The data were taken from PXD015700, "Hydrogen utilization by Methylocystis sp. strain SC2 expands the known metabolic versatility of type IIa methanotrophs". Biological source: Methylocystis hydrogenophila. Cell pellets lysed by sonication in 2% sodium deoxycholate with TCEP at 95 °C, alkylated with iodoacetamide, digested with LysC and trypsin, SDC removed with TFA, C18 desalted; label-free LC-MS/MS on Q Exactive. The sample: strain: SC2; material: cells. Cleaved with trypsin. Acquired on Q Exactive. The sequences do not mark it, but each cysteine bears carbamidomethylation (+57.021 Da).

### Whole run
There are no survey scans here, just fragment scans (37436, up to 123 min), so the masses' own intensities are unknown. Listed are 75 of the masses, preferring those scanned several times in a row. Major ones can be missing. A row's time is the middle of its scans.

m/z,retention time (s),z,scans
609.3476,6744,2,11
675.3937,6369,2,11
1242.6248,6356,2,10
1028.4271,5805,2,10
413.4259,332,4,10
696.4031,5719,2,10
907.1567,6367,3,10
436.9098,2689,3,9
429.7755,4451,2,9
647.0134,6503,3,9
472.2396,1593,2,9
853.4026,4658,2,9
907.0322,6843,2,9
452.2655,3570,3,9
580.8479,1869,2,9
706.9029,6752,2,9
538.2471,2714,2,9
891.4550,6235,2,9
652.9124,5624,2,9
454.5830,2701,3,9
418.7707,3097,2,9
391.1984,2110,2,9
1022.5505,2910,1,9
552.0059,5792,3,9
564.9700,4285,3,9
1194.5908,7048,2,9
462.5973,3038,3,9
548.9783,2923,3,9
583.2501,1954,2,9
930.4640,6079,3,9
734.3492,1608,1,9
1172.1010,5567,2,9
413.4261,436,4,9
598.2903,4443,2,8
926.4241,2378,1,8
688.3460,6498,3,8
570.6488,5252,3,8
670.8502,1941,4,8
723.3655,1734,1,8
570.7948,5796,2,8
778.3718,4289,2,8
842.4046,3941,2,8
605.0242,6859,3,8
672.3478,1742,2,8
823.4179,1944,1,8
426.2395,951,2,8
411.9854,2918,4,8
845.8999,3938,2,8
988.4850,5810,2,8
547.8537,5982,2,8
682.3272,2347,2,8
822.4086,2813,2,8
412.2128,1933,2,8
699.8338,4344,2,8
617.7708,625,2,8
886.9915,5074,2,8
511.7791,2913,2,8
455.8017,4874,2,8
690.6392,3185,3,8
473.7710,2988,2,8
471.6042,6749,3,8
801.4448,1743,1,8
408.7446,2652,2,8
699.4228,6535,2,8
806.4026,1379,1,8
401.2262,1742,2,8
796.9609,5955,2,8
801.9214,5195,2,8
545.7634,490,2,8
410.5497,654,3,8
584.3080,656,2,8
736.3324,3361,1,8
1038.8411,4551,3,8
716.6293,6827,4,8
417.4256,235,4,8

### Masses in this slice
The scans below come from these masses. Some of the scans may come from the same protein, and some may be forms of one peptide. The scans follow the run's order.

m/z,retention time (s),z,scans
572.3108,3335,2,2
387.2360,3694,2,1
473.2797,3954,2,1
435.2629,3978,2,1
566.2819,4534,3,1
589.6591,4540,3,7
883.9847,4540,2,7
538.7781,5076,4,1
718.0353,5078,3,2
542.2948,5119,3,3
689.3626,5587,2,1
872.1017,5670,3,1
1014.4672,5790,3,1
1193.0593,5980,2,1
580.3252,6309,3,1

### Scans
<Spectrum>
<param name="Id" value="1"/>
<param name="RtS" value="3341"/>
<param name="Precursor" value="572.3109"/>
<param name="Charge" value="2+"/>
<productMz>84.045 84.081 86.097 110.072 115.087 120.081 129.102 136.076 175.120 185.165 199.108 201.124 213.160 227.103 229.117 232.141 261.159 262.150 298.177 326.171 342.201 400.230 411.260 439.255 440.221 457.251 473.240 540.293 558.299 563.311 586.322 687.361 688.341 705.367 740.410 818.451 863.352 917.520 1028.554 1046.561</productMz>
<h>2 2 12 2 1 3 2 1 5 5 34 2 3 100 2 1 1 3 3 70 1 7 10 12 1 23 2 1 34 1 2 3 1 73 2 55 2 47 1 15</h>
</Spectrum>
Possible peptides: {"PEVIFTGPAGR": "99%"}
Protein: Alpha/beta fold hydrolase (EHO51_06750, A0A3G8M483, Methylocystis rosea)
Labelled peaks:
84.045 Imm-E-H2O
86.097 Imm-L/I
120.081 Imm-F
175.120 y1
185.165 int VI-CO
199.108 a2
201.124 int EV-CO
213.160 int VI
227.103 b2
229.117 int EV
232.141 y2
261.159 int IF
298.177 a3
326.171 b3
342.201 int EVI
400.230 y4
411.260 a4
439.255 b4
440.221 y5-NH3
457.251 y5
540.293 y6-H2O
558.299 y6
563.311 precursor-H2O++
586.322 b5
688.341 y7-NH3
705.367 y7
818.451 y8
917.520 y9
1028.554 y10-H2O
1046.561 y10

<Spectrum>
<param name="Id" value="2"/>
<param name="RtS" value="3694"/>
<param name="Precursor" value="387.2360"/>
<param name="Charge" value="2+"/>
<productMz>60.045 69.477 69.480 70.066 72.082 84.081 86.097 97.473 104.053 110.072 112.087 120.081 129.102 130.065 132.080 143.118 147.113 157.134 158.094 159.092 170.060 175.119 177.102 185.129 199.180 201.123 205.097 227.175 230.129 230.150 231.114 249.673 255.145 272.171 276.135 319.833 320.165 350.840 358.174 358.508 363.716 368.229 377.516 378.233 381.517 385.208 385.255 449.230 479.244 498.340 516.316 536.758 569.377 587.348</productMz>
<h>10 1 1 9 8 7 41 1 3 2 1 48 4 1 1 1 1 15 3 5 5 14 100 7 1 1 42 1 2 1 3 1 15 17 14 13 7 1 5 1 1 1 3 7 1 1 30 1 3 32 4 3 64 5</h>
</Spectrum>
Possible peptides: {"GFAIIPR": "98%"}
Protein: Rhomboid family intramembrane serine protease (LMG27198_02300, A0A9W6LQ96, Methylocystis echinoides)
Labelled peaks:
70.066 Imm-P
86.097 Imm-L/I
112.087 Imm-R-NH3
120.081 Imm-F
157.134 int AI-CO
158.094 y1-NH3
175.119 y1
177.102 a2
185.129 int AI
199.180 int II-CO
205.097 b2
227.175 int II
249.673 y4++
255.145 y2-NH3
272.171 y2
276.135 b3
368.229 y3-NH3
378.233 precursor-H2O++
385.255 y3
498.340 y4
569.377 y5

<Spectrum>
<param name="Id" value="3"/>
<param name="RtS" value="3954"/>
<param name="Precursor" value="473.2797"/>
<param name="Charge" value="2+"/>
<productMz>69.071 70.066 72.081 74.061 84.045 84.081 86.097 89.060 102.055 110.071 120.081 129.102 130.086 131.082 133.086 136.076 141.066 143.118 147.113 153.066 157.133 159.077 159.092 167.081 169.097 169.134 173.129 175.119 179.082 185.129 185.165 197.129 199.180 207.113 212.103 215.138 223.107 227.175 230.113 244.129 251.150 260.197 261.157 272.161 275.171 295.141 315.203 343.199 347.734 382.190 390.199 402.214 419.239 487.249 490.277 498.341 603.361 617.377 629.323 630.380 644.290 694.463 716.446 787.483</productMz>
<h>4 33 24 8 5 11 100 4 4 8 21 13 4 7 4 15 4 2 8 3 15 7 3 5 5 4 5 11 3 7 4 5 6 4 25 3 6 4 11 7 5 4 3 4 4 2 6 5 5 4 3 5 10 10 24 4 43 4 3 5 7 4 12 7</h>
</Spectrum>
Possible peptides: {"ASAILAPFR": "99%"}
Protein: DUF1345 domain-containing protein (F7D13_05940, A0ABX6EFY9, Methylocystis rosea)
Labelled peaks:
70.066 Imm-P
86.097 Imm-L/I
120.081 Imm-F
131.082 a2
141.066 b2-H2O
157.133 int AI-CO
159.077 b2
169.097 int AP
175.119 y1
185.129 int AI
199.180 int IL-CO
212.103 b3-H2O
227.175 int IL
230.113 b3
272.161 int SAI
315.203 a4
343.199 b4
402.214 y3-NH3
419.239 y3
490.277 y4
603.361 y5
716.446 y6
787.483 y7

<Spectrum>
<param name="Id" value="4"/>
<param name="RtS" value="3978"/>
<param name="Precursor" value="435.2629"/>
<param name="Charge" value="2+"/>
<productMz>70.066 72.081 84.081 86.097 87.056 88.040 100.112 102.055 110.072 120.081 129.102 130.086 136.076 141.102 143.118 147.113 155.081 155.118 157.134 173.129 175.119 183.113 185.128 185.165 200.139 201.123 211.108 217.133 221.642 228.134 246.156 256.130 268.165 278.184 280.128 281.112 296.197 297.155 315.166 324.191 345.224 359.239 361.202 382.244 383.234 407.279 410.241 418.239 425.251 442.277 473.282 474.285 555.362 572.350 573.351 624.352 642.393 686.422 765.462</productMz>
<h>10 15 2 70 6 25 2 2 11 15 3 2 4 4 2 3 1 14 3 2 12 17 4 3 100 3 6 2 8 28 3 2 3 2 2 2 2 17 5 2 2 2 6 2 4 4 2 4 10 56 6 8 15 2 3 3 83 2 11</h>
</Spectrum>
Possible peptides: {"NLSLPGLR": "99%"}
Protein: Purine nucleoside phosphorylase (pgeF, A0ABX6EKB2, Methylocystis rosea)
Labelled peaks:
70.066 Imm-P
86.097 Imm-L/I
87.056 a1
155.081 int PG
173.129 int LS-CO
175.119 y1
183.113 int LS-H2O
200.139 a2
201.123 int LS
211.108 b2-NH3
221.642 y4++
228.134 b2
268.165 int LPG
278.184 y5++
297.155 b3-H2O
315.166 b3
345.224 y3
410.241 b4-H2O
425.251 y4-NH3
442.277 y4
555.362 y5
642.393 y6

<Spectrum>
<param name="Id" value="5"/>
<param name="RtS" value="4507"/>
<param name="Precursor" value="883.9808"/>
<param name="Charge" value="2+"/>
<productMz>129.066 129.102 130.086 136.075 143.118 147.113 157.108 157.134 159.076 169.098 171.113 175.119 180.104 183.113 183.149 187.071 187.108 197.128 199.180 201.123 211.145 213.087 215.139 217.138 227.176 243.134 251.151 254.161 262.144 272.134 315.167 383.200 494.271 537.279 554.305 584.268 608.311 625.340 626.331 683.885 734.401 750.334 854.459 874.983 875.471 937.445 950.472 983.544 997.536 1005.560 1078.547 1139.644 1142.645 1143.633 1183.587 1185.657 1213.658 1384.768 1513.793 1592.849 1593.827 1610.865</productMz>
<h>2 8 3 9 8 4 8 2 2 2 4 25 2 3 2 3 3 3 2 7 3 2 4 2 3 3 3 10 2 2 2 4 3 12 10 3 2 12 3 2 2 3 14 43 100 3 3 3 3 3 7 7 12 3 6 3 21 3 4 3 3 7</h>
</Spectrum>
Possible peptides: {"RPEIEGFISIAPPANR": "90%"}
Protein: Alpha/beta fold hydrolase (EHO51_06750, A0A3G8M483, Methylocystis rosea)
Labelled peaks:
157.108 y1-H2O
159.076 int EG-CO
169.098 int AP
175.119 y1
183.113 int IS-H2O
187.071 int EG
201.123 int IS
215.139 int EI-CO
243.134 int EI
254.161 b2
272.134 y2-NH3
383.200 b3
537.279 y5-NH3
554.305 y5
608.311 b5-NH3
625.340 b5
683.885 y13-H2O++
874.983 precursor-H2O++
875.471 precursor-NH3++
1142.645 y11
1185.657 a11
1213.658 b11
1384.768 y13
1513.793 y14
1592.849 b15
1593.827 y15-NH3
1610.865 y15

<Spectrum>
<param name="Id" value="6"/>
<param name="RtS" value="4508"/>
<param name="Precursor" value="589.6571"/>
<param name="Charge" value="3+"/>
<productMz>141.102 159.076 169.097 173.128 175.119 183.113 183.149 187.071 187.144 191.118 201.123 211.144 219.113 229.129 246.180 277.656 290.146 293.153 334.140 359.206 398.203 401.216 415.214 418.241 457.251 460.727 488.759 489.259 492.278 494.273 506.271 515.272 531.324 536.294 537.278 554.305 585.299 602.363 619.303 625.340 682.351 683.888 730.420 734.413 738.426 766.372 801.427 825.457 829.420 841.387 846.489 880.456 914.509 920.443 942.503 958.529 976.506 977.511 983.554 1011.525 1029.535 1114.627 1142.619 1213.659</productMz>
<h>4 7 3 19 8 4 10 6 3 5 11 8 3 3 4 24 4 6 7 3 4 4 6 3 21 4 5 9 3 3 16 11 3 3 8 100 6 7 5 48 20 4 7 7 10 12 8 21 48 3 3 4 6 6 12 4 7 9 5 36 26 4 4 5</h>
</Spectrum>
Same neutral mass as scan 5, in a different charge state and at about the same time. The peaks in common include that scan's b11, y1 and y5.
Possible peptides: {"RPEIEGFISIAPPANR": "99%"}
Protein: Alpha/beta fold hydrolase (EHO51_06750, A0A3G8M483, Methylocystis rosea)
Labelled peaks:
141.102 int AP-CO
159.076 int EG-CO
169.097 int AP
173.128 int IS-CO
175.119 y1
183.113 int IS-H2O
187.071 int EG
201.123 int IS
229.129 y4++
277.656 y5++
334.140 int EGF
415.214 b7++
457.251 y4
506.271 b9-H2O++
515.272 b9++
537.278 y5-NH3
554.305 y5
682.351 b6
738.426 y7
801.427 a7
825.457 y8
829.420 b7
914.509 a8
942.503 b8
1011.525 b9-H2O
1029.535 b9
1114.627 a10
1142.619 b10
1213.659 b11

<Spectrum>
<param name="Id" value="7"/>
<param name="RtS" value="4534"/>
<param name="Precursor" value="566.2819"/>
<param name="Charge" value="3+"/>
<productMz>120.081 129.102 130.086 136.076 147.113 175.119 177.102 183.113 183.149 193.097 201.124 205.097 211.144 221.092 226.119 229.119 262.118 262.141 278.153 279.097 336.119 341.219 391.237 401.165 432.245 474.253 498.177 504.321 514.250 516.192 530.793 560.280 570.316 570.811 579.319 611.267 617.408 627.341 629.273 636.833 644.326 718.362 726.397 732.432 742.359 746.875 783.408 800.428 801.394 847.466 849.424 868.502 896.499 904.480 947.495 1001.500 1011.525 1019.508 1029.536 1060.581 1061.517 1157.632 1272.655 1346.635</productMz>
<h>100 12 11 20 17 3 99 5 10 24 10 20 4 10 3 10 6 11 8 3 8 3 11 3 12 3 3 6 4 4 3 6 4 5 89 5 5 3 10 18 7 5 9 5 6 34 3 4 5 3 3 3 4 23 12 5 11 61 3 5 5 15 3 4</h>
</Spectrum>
Possible peptides: {"GFGYDPIFRPDGLDK": "99%"}
Protein: dITP/XTP pyrophosphatase (rdgB, A0A3G8M181, Methylocystis rosea)
Labelled peaks:
120.081 Imm-F
129.102 y1-H2O
130.086 y1-NH3
136.076 Imm-Y
147.113 y1
177.102 a2
183.149 int PI-CO
193.097 int GY-CO
205.097 b2
211.144 int PI
221.092 int GY
262.118 b3
262.141 y2
279.097 int YD
336.119 int GYD
432.245 y4
474.253 y8++
530.793 y9++
560.280 precursor-H2O+++
570.316 y10-H2O++
570.811 y10-NH3++
579.319 y10++
636.833 y11++
644.326 y6
726.397 int PIFRPD
746.875 y13++
800.428 y7
947.495 y8
1060.581 y9
1157.632 y10
1272.655 y11
Looks chimeric with: IDGDDLLIMK, charge 2, m/z 566.80; its peaks: b2 229.119, y2 278.153, y3 391.237, b4 401.165, y4 504.321, b5 516.192, y5 617.408, b6 629.273, y6 732.432, b7 742.359, y7 847.466, y8 904.480, y9 1019.508

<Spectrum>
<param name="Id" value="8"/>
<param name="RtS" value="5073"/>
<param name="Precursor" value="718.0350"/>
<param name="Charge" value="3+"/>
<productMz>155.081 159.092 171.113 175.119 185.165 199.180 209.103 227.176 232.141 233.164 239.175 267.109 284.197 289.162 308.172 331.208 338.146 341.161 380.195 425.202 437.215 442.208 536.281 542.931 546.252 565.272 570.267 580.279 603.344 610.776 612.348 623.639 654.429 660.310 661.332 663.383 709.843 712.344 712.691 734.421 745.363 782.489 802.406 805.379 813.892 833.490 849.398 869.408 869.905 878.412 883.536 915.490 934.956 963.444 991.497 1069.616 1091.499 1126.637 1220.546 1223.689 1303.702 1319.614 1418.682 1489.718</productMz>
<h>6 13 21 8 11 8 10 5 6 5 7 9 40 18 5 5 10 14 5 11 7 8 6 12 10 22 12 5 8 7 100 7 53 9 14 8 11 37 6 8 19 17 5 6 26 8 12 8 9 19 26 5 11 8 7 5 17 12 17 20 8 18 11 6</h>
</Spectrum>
Possible peptides: {"GILIEHAVVEGANHFFENR": "99%"}
Protein: Alpha/beta fold hydrolase (EHO51_06750, A0A3G8M483, Methylocystis rosea)
Labelled peaks:
171.113 b2
175.119 y1
199.180 int IL-CO
209.103 int HA
227.176 int IL
267.109 int EH
284.197 b3
289.162 y2
308.172 int HAV
338.146 int EHA
380.195 int IEH
425.202 y6++
437.215 int EHAV
546.252 y9++
565.272 y4
610.776 y10++
623.639 y16+++
660.310 y11++
661.332 y17+++
663.383 b6
709.843 y12++
712.344 y5
734.421 b7
745.363 y13++
805.379 y14-NH3++
813.892 y14++
833.490 b8
849.398 y6
869.408 y15-H2O++
869.905 y15-NH3++
878.412 y15++
934.956 y16++
963.444 y7
991.497 y17++
1091.499 y9
1220.546 y10
1303.702 b13
1319.614 y11
1418.682 y12
1489.718 y13
Looks chimeric with: LVPGWTQPIIVGR, charge 2, m/z 718.42; its peaks: y2 232.141, y3 331.208, y6 654.429, y7 782.489, y8 883.536, y9 1069.616, y10 1126.637, y11 1223.689

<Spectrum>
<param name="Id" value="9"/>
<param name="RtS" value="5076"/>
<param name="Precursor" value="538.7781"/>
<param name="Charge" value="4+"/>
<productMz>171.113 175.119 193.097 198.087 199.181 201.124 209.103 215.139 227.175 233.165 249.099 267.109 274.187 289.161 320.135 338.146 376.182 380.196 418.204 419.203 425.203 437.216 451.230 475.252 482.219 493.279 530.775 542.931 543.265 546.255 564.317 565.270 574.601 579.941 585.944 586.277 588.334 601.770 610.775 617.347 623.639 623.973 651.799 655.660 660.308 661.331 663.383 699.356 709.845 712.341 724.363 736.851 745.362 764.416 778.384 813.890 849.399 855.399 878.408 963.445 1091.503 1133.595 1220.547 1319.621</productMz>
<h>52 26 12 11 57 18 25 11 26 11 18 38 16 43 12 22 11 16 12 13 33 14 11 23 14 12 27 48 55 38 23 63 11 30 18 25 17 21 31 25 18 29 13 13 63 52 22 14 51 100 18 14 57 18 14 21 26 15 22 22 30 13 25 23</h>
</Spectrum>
The same neutral mass as scan 8, in a different charge state and at about the same time. Shared peaks include that scan's y11, y11++, y12++, y13++, y14++, y15++, y16+++ and y17+++.
Possible peptides: {"GILIEHAVVEGANHFFENR": "99%"}
Protein: Alpha/beta fold hydrolase (EHO51_06750, A0A3G8M483, Methylocystis rosea)
Labelled peaks:
171.113 b2
175.119 y1
199.181 int IL-CO
209.103 int HA
227.175 int IL
249.099 int EH-H2O
267.109 int EH
289.161 y2
320.135 int EHA-H2O
338.146 int EHA
418.204 y3
425.203 y6++
437.216 int EHAV
451.230 int IEHA
482.219 y7++
493.279 int LIEH
542.931 y14+++
543.265 y14+++ isotope
546.255 y9++
565.270 y4
585.944 y15+++
586.277 y15+++ isotope
601.770 y10-H2O++
610.775 y10++
623.639 y16+++
623.973 y16+++ isotope
651.799 y11-NH3++
660.308 y11++
661.331 y17+++
663.383 b6
709.845 y12++
712.341 y5
736.851 y13-NH3++
745.362 y13++
813.890 y14++
849.399 y6
878.408 y15++
963.445 y7
1091.503 y9
1220.547 y10
1319.621 y11

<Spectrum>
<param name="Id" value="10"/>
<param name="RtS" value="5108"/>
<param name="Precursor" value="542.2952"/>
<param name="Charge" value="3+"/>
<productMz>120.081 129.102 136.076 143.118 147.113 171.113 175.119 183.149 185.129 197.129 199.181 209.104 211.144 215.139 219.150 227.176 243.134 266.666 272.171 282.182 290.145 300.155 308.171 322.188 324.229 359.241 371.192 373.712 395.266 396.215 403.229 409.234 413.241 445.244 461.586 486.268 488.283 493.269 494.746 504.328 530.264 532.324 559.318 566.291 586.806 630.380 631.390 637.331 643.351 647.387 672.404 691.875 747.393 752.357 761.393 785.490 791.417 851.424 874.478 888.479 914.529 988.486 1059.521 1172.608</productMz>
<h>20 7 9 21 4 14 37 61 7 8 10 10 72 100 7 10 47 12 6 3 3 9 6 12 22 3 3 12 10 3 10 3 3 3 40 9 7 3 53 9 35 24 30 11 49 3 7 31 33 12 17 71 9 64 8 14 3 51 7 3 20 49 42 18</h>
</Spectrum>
Possible peptides: {"IEPLIAHVDAYLDR": "99%"}
Protein: Alpha/beta fold hydrolase (EHO51_06750, A0A3G8M483, Methylocystis rosea)
Labelled peaks:
136.076 Imm-Y
175.119 y1
183.149 int PL-CO
185.129 int IA
199.181 int LI-CO
209.104 int AH
211.144 int PL
215.139 a2
227.176 int LI
243.134 b2
290.145 y2
308.171 int AHV
322.188 int IAH
324.229 int PLI
395.266 int PLIA
403.229 y3
461.586 y12+++
494.746 y8++
530.264 y9++
532.324 int PLIAH
566.291 y4
586.806 y10++
631.390 int PLIAHV
637.331 y5
643.351 y11++
691.875 y12++
747.393 y13-H2O++
752.357 y6
851.424 y7
988.486 y8
1059.521 y9
1172.608 y10

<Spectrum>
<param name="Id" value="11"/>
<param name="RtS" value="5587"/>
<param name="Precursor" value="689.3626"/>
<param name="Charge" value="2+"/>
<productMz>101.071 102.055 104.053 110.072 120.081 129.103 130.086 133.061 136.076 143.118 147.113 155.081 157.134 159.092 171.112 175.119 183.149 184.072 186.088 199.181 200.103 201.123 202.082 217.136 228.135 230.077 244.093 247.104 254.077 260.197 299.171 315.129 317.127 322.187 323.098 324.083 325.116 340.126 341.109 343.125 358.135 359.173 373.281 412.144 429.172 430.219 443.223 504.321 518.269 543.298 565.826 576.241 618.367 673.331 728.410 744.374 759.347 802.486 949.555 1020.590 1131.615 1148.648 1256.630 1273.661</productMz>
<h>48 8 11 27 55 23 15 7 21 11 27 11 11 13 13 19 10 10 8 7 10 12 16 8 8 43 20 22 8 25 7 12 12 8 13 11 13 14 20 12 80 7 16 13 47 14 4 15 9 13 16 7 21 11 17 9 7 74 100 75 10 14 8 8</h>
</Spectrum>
Possible peptides: {"NDQAFIANMLLK": "99%"}
Protein: Uncharacterized protein (EHO51_00745, A0A3G8M2Z7, Methylocystis rosea)
Labelled peaks:
101.071 Imm-Q
104.053 Imm-M
120.081 Imm-F
129.103 y1-H2O
130.086 y1-NH3
147.113 y1
186.088 int AN
200.103 int QA
202.082 a2
230.077 b2
244.093 int DQ
260.197 y2
299.171 int IAN
315.129 int DQA
317.127 int ANM
340.126 b3-H2O
341.109 b3-NH3
358.135 b3
359.173 int NML
373.281 y3
412.144 b4-NH3
429.172 b4
504.321 y4
576.241 b5
618.367 y5
802.486 y7
949.555 y8
1020.590 y9
1131.615 y10-NH3
1148.648 y10

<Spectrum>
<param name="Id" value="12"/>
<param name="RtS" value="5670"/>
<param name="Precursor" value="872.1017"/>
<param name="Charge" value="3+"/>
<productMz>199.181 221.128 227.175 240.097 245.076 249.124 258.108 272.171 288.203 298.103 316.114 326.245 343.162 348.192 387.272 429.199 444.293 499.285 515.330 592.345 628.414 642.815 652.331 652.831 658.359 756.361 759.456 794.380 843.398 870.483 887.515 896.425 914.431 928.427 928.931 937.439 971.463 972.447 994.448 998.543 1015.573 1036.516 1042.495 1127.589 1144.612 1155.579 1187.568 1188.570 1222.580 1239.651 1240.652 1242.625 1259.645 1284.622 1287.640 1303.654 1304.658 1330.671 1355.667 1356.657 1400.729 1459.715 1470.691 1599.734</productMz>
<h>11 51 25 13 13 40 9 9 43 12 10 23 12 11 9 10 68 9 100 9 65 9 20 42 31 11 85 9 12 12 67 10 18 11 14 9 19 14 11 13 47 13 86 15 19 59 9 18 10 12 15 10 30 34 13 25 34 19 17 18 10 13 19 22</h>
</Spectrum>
Possible peptides: {"TFVAEAHSAGAIEADEQQMIAGVLR": "99%"}
Protein: HlyC/CorC family transporter (F7D13_08695, A0ABX6EL00, Methylocystis rosea)
Labelled peaks:
221.128 a2
240.097 int EQ-H2O
245.076 int DE
249.124 b2
258.108 int EQ
288.203 y2
298.103 int EAD-H2O
316.114 int EAD
348.192 b3
387.272 y3
429.199 int IEAD
444.293 y4
515.330 y5
628.414 y6
642.815 b13++
756.361 b7
759.456 y7
843.398 b8
870.483 y8-NH3
887.515 y8
896.425 b9-H2O
914.431 b9
928.427 b18++
928.931 b18++ isotope
971.463 b10
998.543 y9-NH3
1015.573 y9
1042.495 b11
1127.589 y10-NH3
1144.612 y10
1155.579 b12
1242.625 y11-NH3
1259.645 y11
1284.622 b13
1330.671 y12
1355.667 b14
1459.715 y13
1470.691 b15
1599.734 b16

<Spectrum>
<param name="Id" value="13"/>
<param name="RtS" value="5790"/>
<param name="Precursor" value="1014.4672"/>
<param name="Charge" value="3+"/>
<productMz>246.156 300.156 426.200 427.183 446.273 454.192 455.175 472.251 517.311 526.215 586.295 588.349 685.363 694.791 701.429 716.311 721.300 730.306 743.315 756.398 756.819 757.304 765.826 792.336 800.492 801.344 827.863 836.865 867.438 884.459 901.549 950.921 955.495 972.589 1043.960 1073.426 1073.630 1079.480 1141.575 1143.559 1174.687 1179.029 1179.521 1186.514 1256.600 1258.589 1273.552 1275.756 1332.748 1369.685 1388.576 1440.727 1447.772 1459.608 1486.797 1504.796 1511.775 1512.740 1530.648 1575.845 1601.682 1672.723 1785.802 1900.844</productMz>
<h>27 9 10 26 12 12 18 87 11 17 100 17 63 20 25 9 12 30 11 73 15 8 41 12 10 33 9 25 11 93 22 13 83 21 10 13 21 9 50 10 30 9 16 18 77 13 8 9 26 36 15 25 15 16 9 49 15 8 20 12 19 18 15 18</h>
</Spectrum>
Possible peptides: {"SQGAFDHGSGELSDAAAALDWAQAVNPEAR": "99%"}
Protein: Alpha/beta fold hydrolase (EHO51_06750, A0A3G8M483, Methylocystis rosea)
Labelled peaks:
246.156 y2
300.156 int GEL
472.251 y4
586.295 y5
685.363 y6
694.791 b14++
721.300 b15-H2O++
730.306 b15++
743.315 b7
756.398 y7
756.819 b16-H2O++
765.826 b16++
792.336 b17-H2O++
801.344 b17++
827.863 b18-H2O++
836.865 b18++
867.438 y8-NH3
884.459 y8
950.921 b20++
955.495 y9
1043.960 b21++
1073.426 b11
1079.480 b22++
1141.575 y10
1179.029 b24++
1179.521 b24++ isotope
1186.514 b12
1256.600 y11
1273.552 b13
1369.685 y12
1388.576 b14
1440.727 y13
1459.608 b15
1511.775 y14
1530.648 b16
1601.682 b17
1672.723 b18
1785.802 b19
1900.844 b20

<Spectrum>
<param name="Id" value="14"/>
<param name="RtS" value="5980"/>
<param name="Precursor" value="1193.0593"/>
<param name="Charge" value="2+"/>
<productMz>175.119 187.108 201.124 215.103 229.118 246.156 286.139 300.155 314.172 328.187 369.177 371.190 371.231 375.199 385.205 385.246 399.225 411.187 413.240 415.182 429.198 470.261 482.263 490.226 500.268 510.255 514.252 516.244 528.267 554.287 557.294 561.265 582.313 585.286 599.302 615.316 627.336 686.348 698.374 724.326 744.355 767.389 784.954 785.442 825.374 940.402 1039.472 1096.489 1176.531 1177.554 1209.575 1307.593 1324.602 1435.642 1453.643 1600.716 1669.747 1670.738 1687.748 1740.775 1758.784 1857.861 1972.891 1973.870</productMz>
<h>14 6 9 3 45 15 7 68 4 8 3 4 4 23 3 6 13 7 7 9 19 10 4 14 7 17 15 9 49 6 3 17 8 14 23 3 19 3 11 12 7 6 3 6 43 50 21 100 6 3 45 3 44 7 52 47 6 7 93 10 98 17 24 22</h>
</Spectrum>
Possible peptides: {"VEALDVASFEDLGVDTYADEAR": "99%"}
Protein: Purine nucleoside phosphorylase (pgeF, A0ABX6EKB2, Methylocystis rosea)
Labelled peaks:
175.119 y1
187.108 int DV-CO
201.124 a2
215.103 int DV
229.118 b2
246.156 y2
286.139 int DVA
300.155 b3
314.172 int EAL
328.187 int LDV
375.199 y3
385.246 a4
399.225 int ALDV
413.240 b4
415.182 int EDLG
429.198 int EALD
490.226 y4
500.268 a5
510.255 b5-H2O
528.267 b5
561.265 y5
627.336 b6
698.374 b7
724.326 y6
767.389 b8-H2O
825.374 y7
940.402 y8
1039.472 y9
1096.489 y10
1209.575 y11
1324.602 y12
1435.642 y13-H2O
1453.643 y13
1600.716 y14
1669.747 y15-H2O
1670.738 y15-H2O isotope
1687.748 y15
1740.775 y16-H2O
1758.784 y16
1857.861 y17
1972.891 y18

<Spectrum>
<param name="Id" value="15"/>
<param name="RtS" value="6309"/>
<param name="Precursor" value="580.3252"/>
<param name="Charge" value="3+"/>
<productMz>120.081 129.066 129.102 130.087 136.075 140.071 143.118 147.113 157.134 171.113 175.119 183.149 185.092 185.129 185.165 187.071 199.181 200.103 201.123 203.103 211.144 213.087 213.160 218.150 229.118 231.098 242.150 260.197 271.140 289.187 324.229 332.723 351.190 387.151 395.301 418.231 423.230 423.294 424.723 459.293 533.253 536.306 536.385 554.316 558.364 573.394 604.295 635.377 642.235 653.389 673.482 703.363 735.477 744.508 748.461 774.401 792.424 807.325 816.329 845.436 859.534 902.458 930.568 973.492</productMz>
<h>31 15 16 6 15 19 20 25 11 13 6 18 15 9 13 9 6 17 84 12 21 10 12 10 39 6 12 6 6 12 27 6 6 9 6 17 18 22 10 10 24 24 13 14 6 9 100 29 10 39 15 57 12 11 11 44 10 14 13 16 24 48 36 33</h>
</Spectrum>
Possible peptides: {"ETPLLVIAGAAVADEAAK": "99%"}
Protein: Riboflavin biosynthesis protein RibD (ribD, A0ABX6EQ38, Methylocystis rosea)
Labelled peaks:
129.066 int AG
129.102 y1-H2O
130.087 y1-NH3
143.118 int AV-CO
147.113 y1
157.134 int IA-CO
171.113 int AV
183.149 int PL-CO
185.129 int IA
185.165 int LV-CO
187.071 int AD
200.103 int AGA
201.123 y2-NH3
203.103 a2
211.144 int PL
213.087 b2-H2O
213.160 int LV
218.150 y2
231.098 b2
242.150 int IAG
271.140 int AGAA
289.187 y3
324.229 int PLL
387.151 int ADEA
418.231 y4
423.294 int PLLV
533.253 y5
536.306 b5-H2O
536.385 int PLLVI
554.316 b5
604.295 y6
635.377 b6-H2O
653.389 b6
703.363 y7
748.461 b7-H2O
774.401 y8
845.436 y9
902.458 y10
973.492 y11

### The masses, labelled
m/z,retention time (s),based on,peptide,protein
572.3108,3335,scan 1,PEVIFTGPAGR,Alpha/beta fold hydrolase (A0A3G8M483)
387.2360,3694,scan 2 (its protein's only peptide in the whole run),GFAIIPR,Rhomboid family intramembrane serine protease (A0A9W6LQ96) (rests on one peptide)
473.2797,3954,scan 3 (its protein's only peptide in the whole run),ASAILAPFR,DUF1345 domain-containing protein (A0ABX6EFY9) (rests on one peptide)
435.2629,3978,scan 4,NLSLPGLR,pgeF
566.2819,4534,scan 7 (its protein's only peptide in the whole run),GFGYDPIFRPDGLDK,rdgB (rests on one peptide)
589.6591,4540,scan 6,RPEIEGFISIAPPANR,Alpha/beta fold hydrolase (A0A3G8M483)
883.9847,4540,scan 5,RPEIEGFISIAPPANR,Alpha/beta fold hydrolase (A0A3G8M483)
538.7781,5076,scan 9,GILIEHAVVEGANHFFENR,Alpha/beta fold hydrolase (A0A3G8M483)
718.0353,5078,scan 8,GILIEHAVVEGANHFFENR,Alpha/beta fold hydrolase (A0A3G8M483)
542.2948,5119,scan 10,IEPLIAHVDAYLDR,Alpha/beta fold hydrolase (A0A3G8M483)
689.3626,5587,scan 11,NDQAFIANMLLK,Uncharacterized protein (A0A3G8M2Z7)
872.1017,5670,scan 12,TFVAEAHSAGAIEADEQQMIAGVLR,HlyC/CorC family transporter (A0ABX6EL00)
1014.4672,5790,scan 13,SQGAFDHGSGELSDAAAALDWAQAVNPEAR,Alpha/beta fold hydrolase (A0A3G8M483)
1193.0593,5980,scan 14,VEALDVASFEDLGVDTYADEAR,pgeF
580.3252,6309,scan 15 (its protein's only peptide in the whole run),ETPLLVIAGAAVADEAAK,ribD (rests on one peptide)

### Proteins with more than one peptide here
- Scans 1, 5, 6, 8, 9, 10 and 13: 5 peptides of Alpha/beta fold hydrolase (EHO51_06750, A0A3G8M483, Methylocystis rosea). These scans cover residues 2-12, 71-100, 121-136 and 177-209 of its 224 residues.
- Scans 4 and 14: 2 peptides of Purine nucleoside phosphorylase (pgeF, A0ABX6EKB2, Methylocystis rosea). These scans cover residues 12-19 and 213-234 of its 259 residues.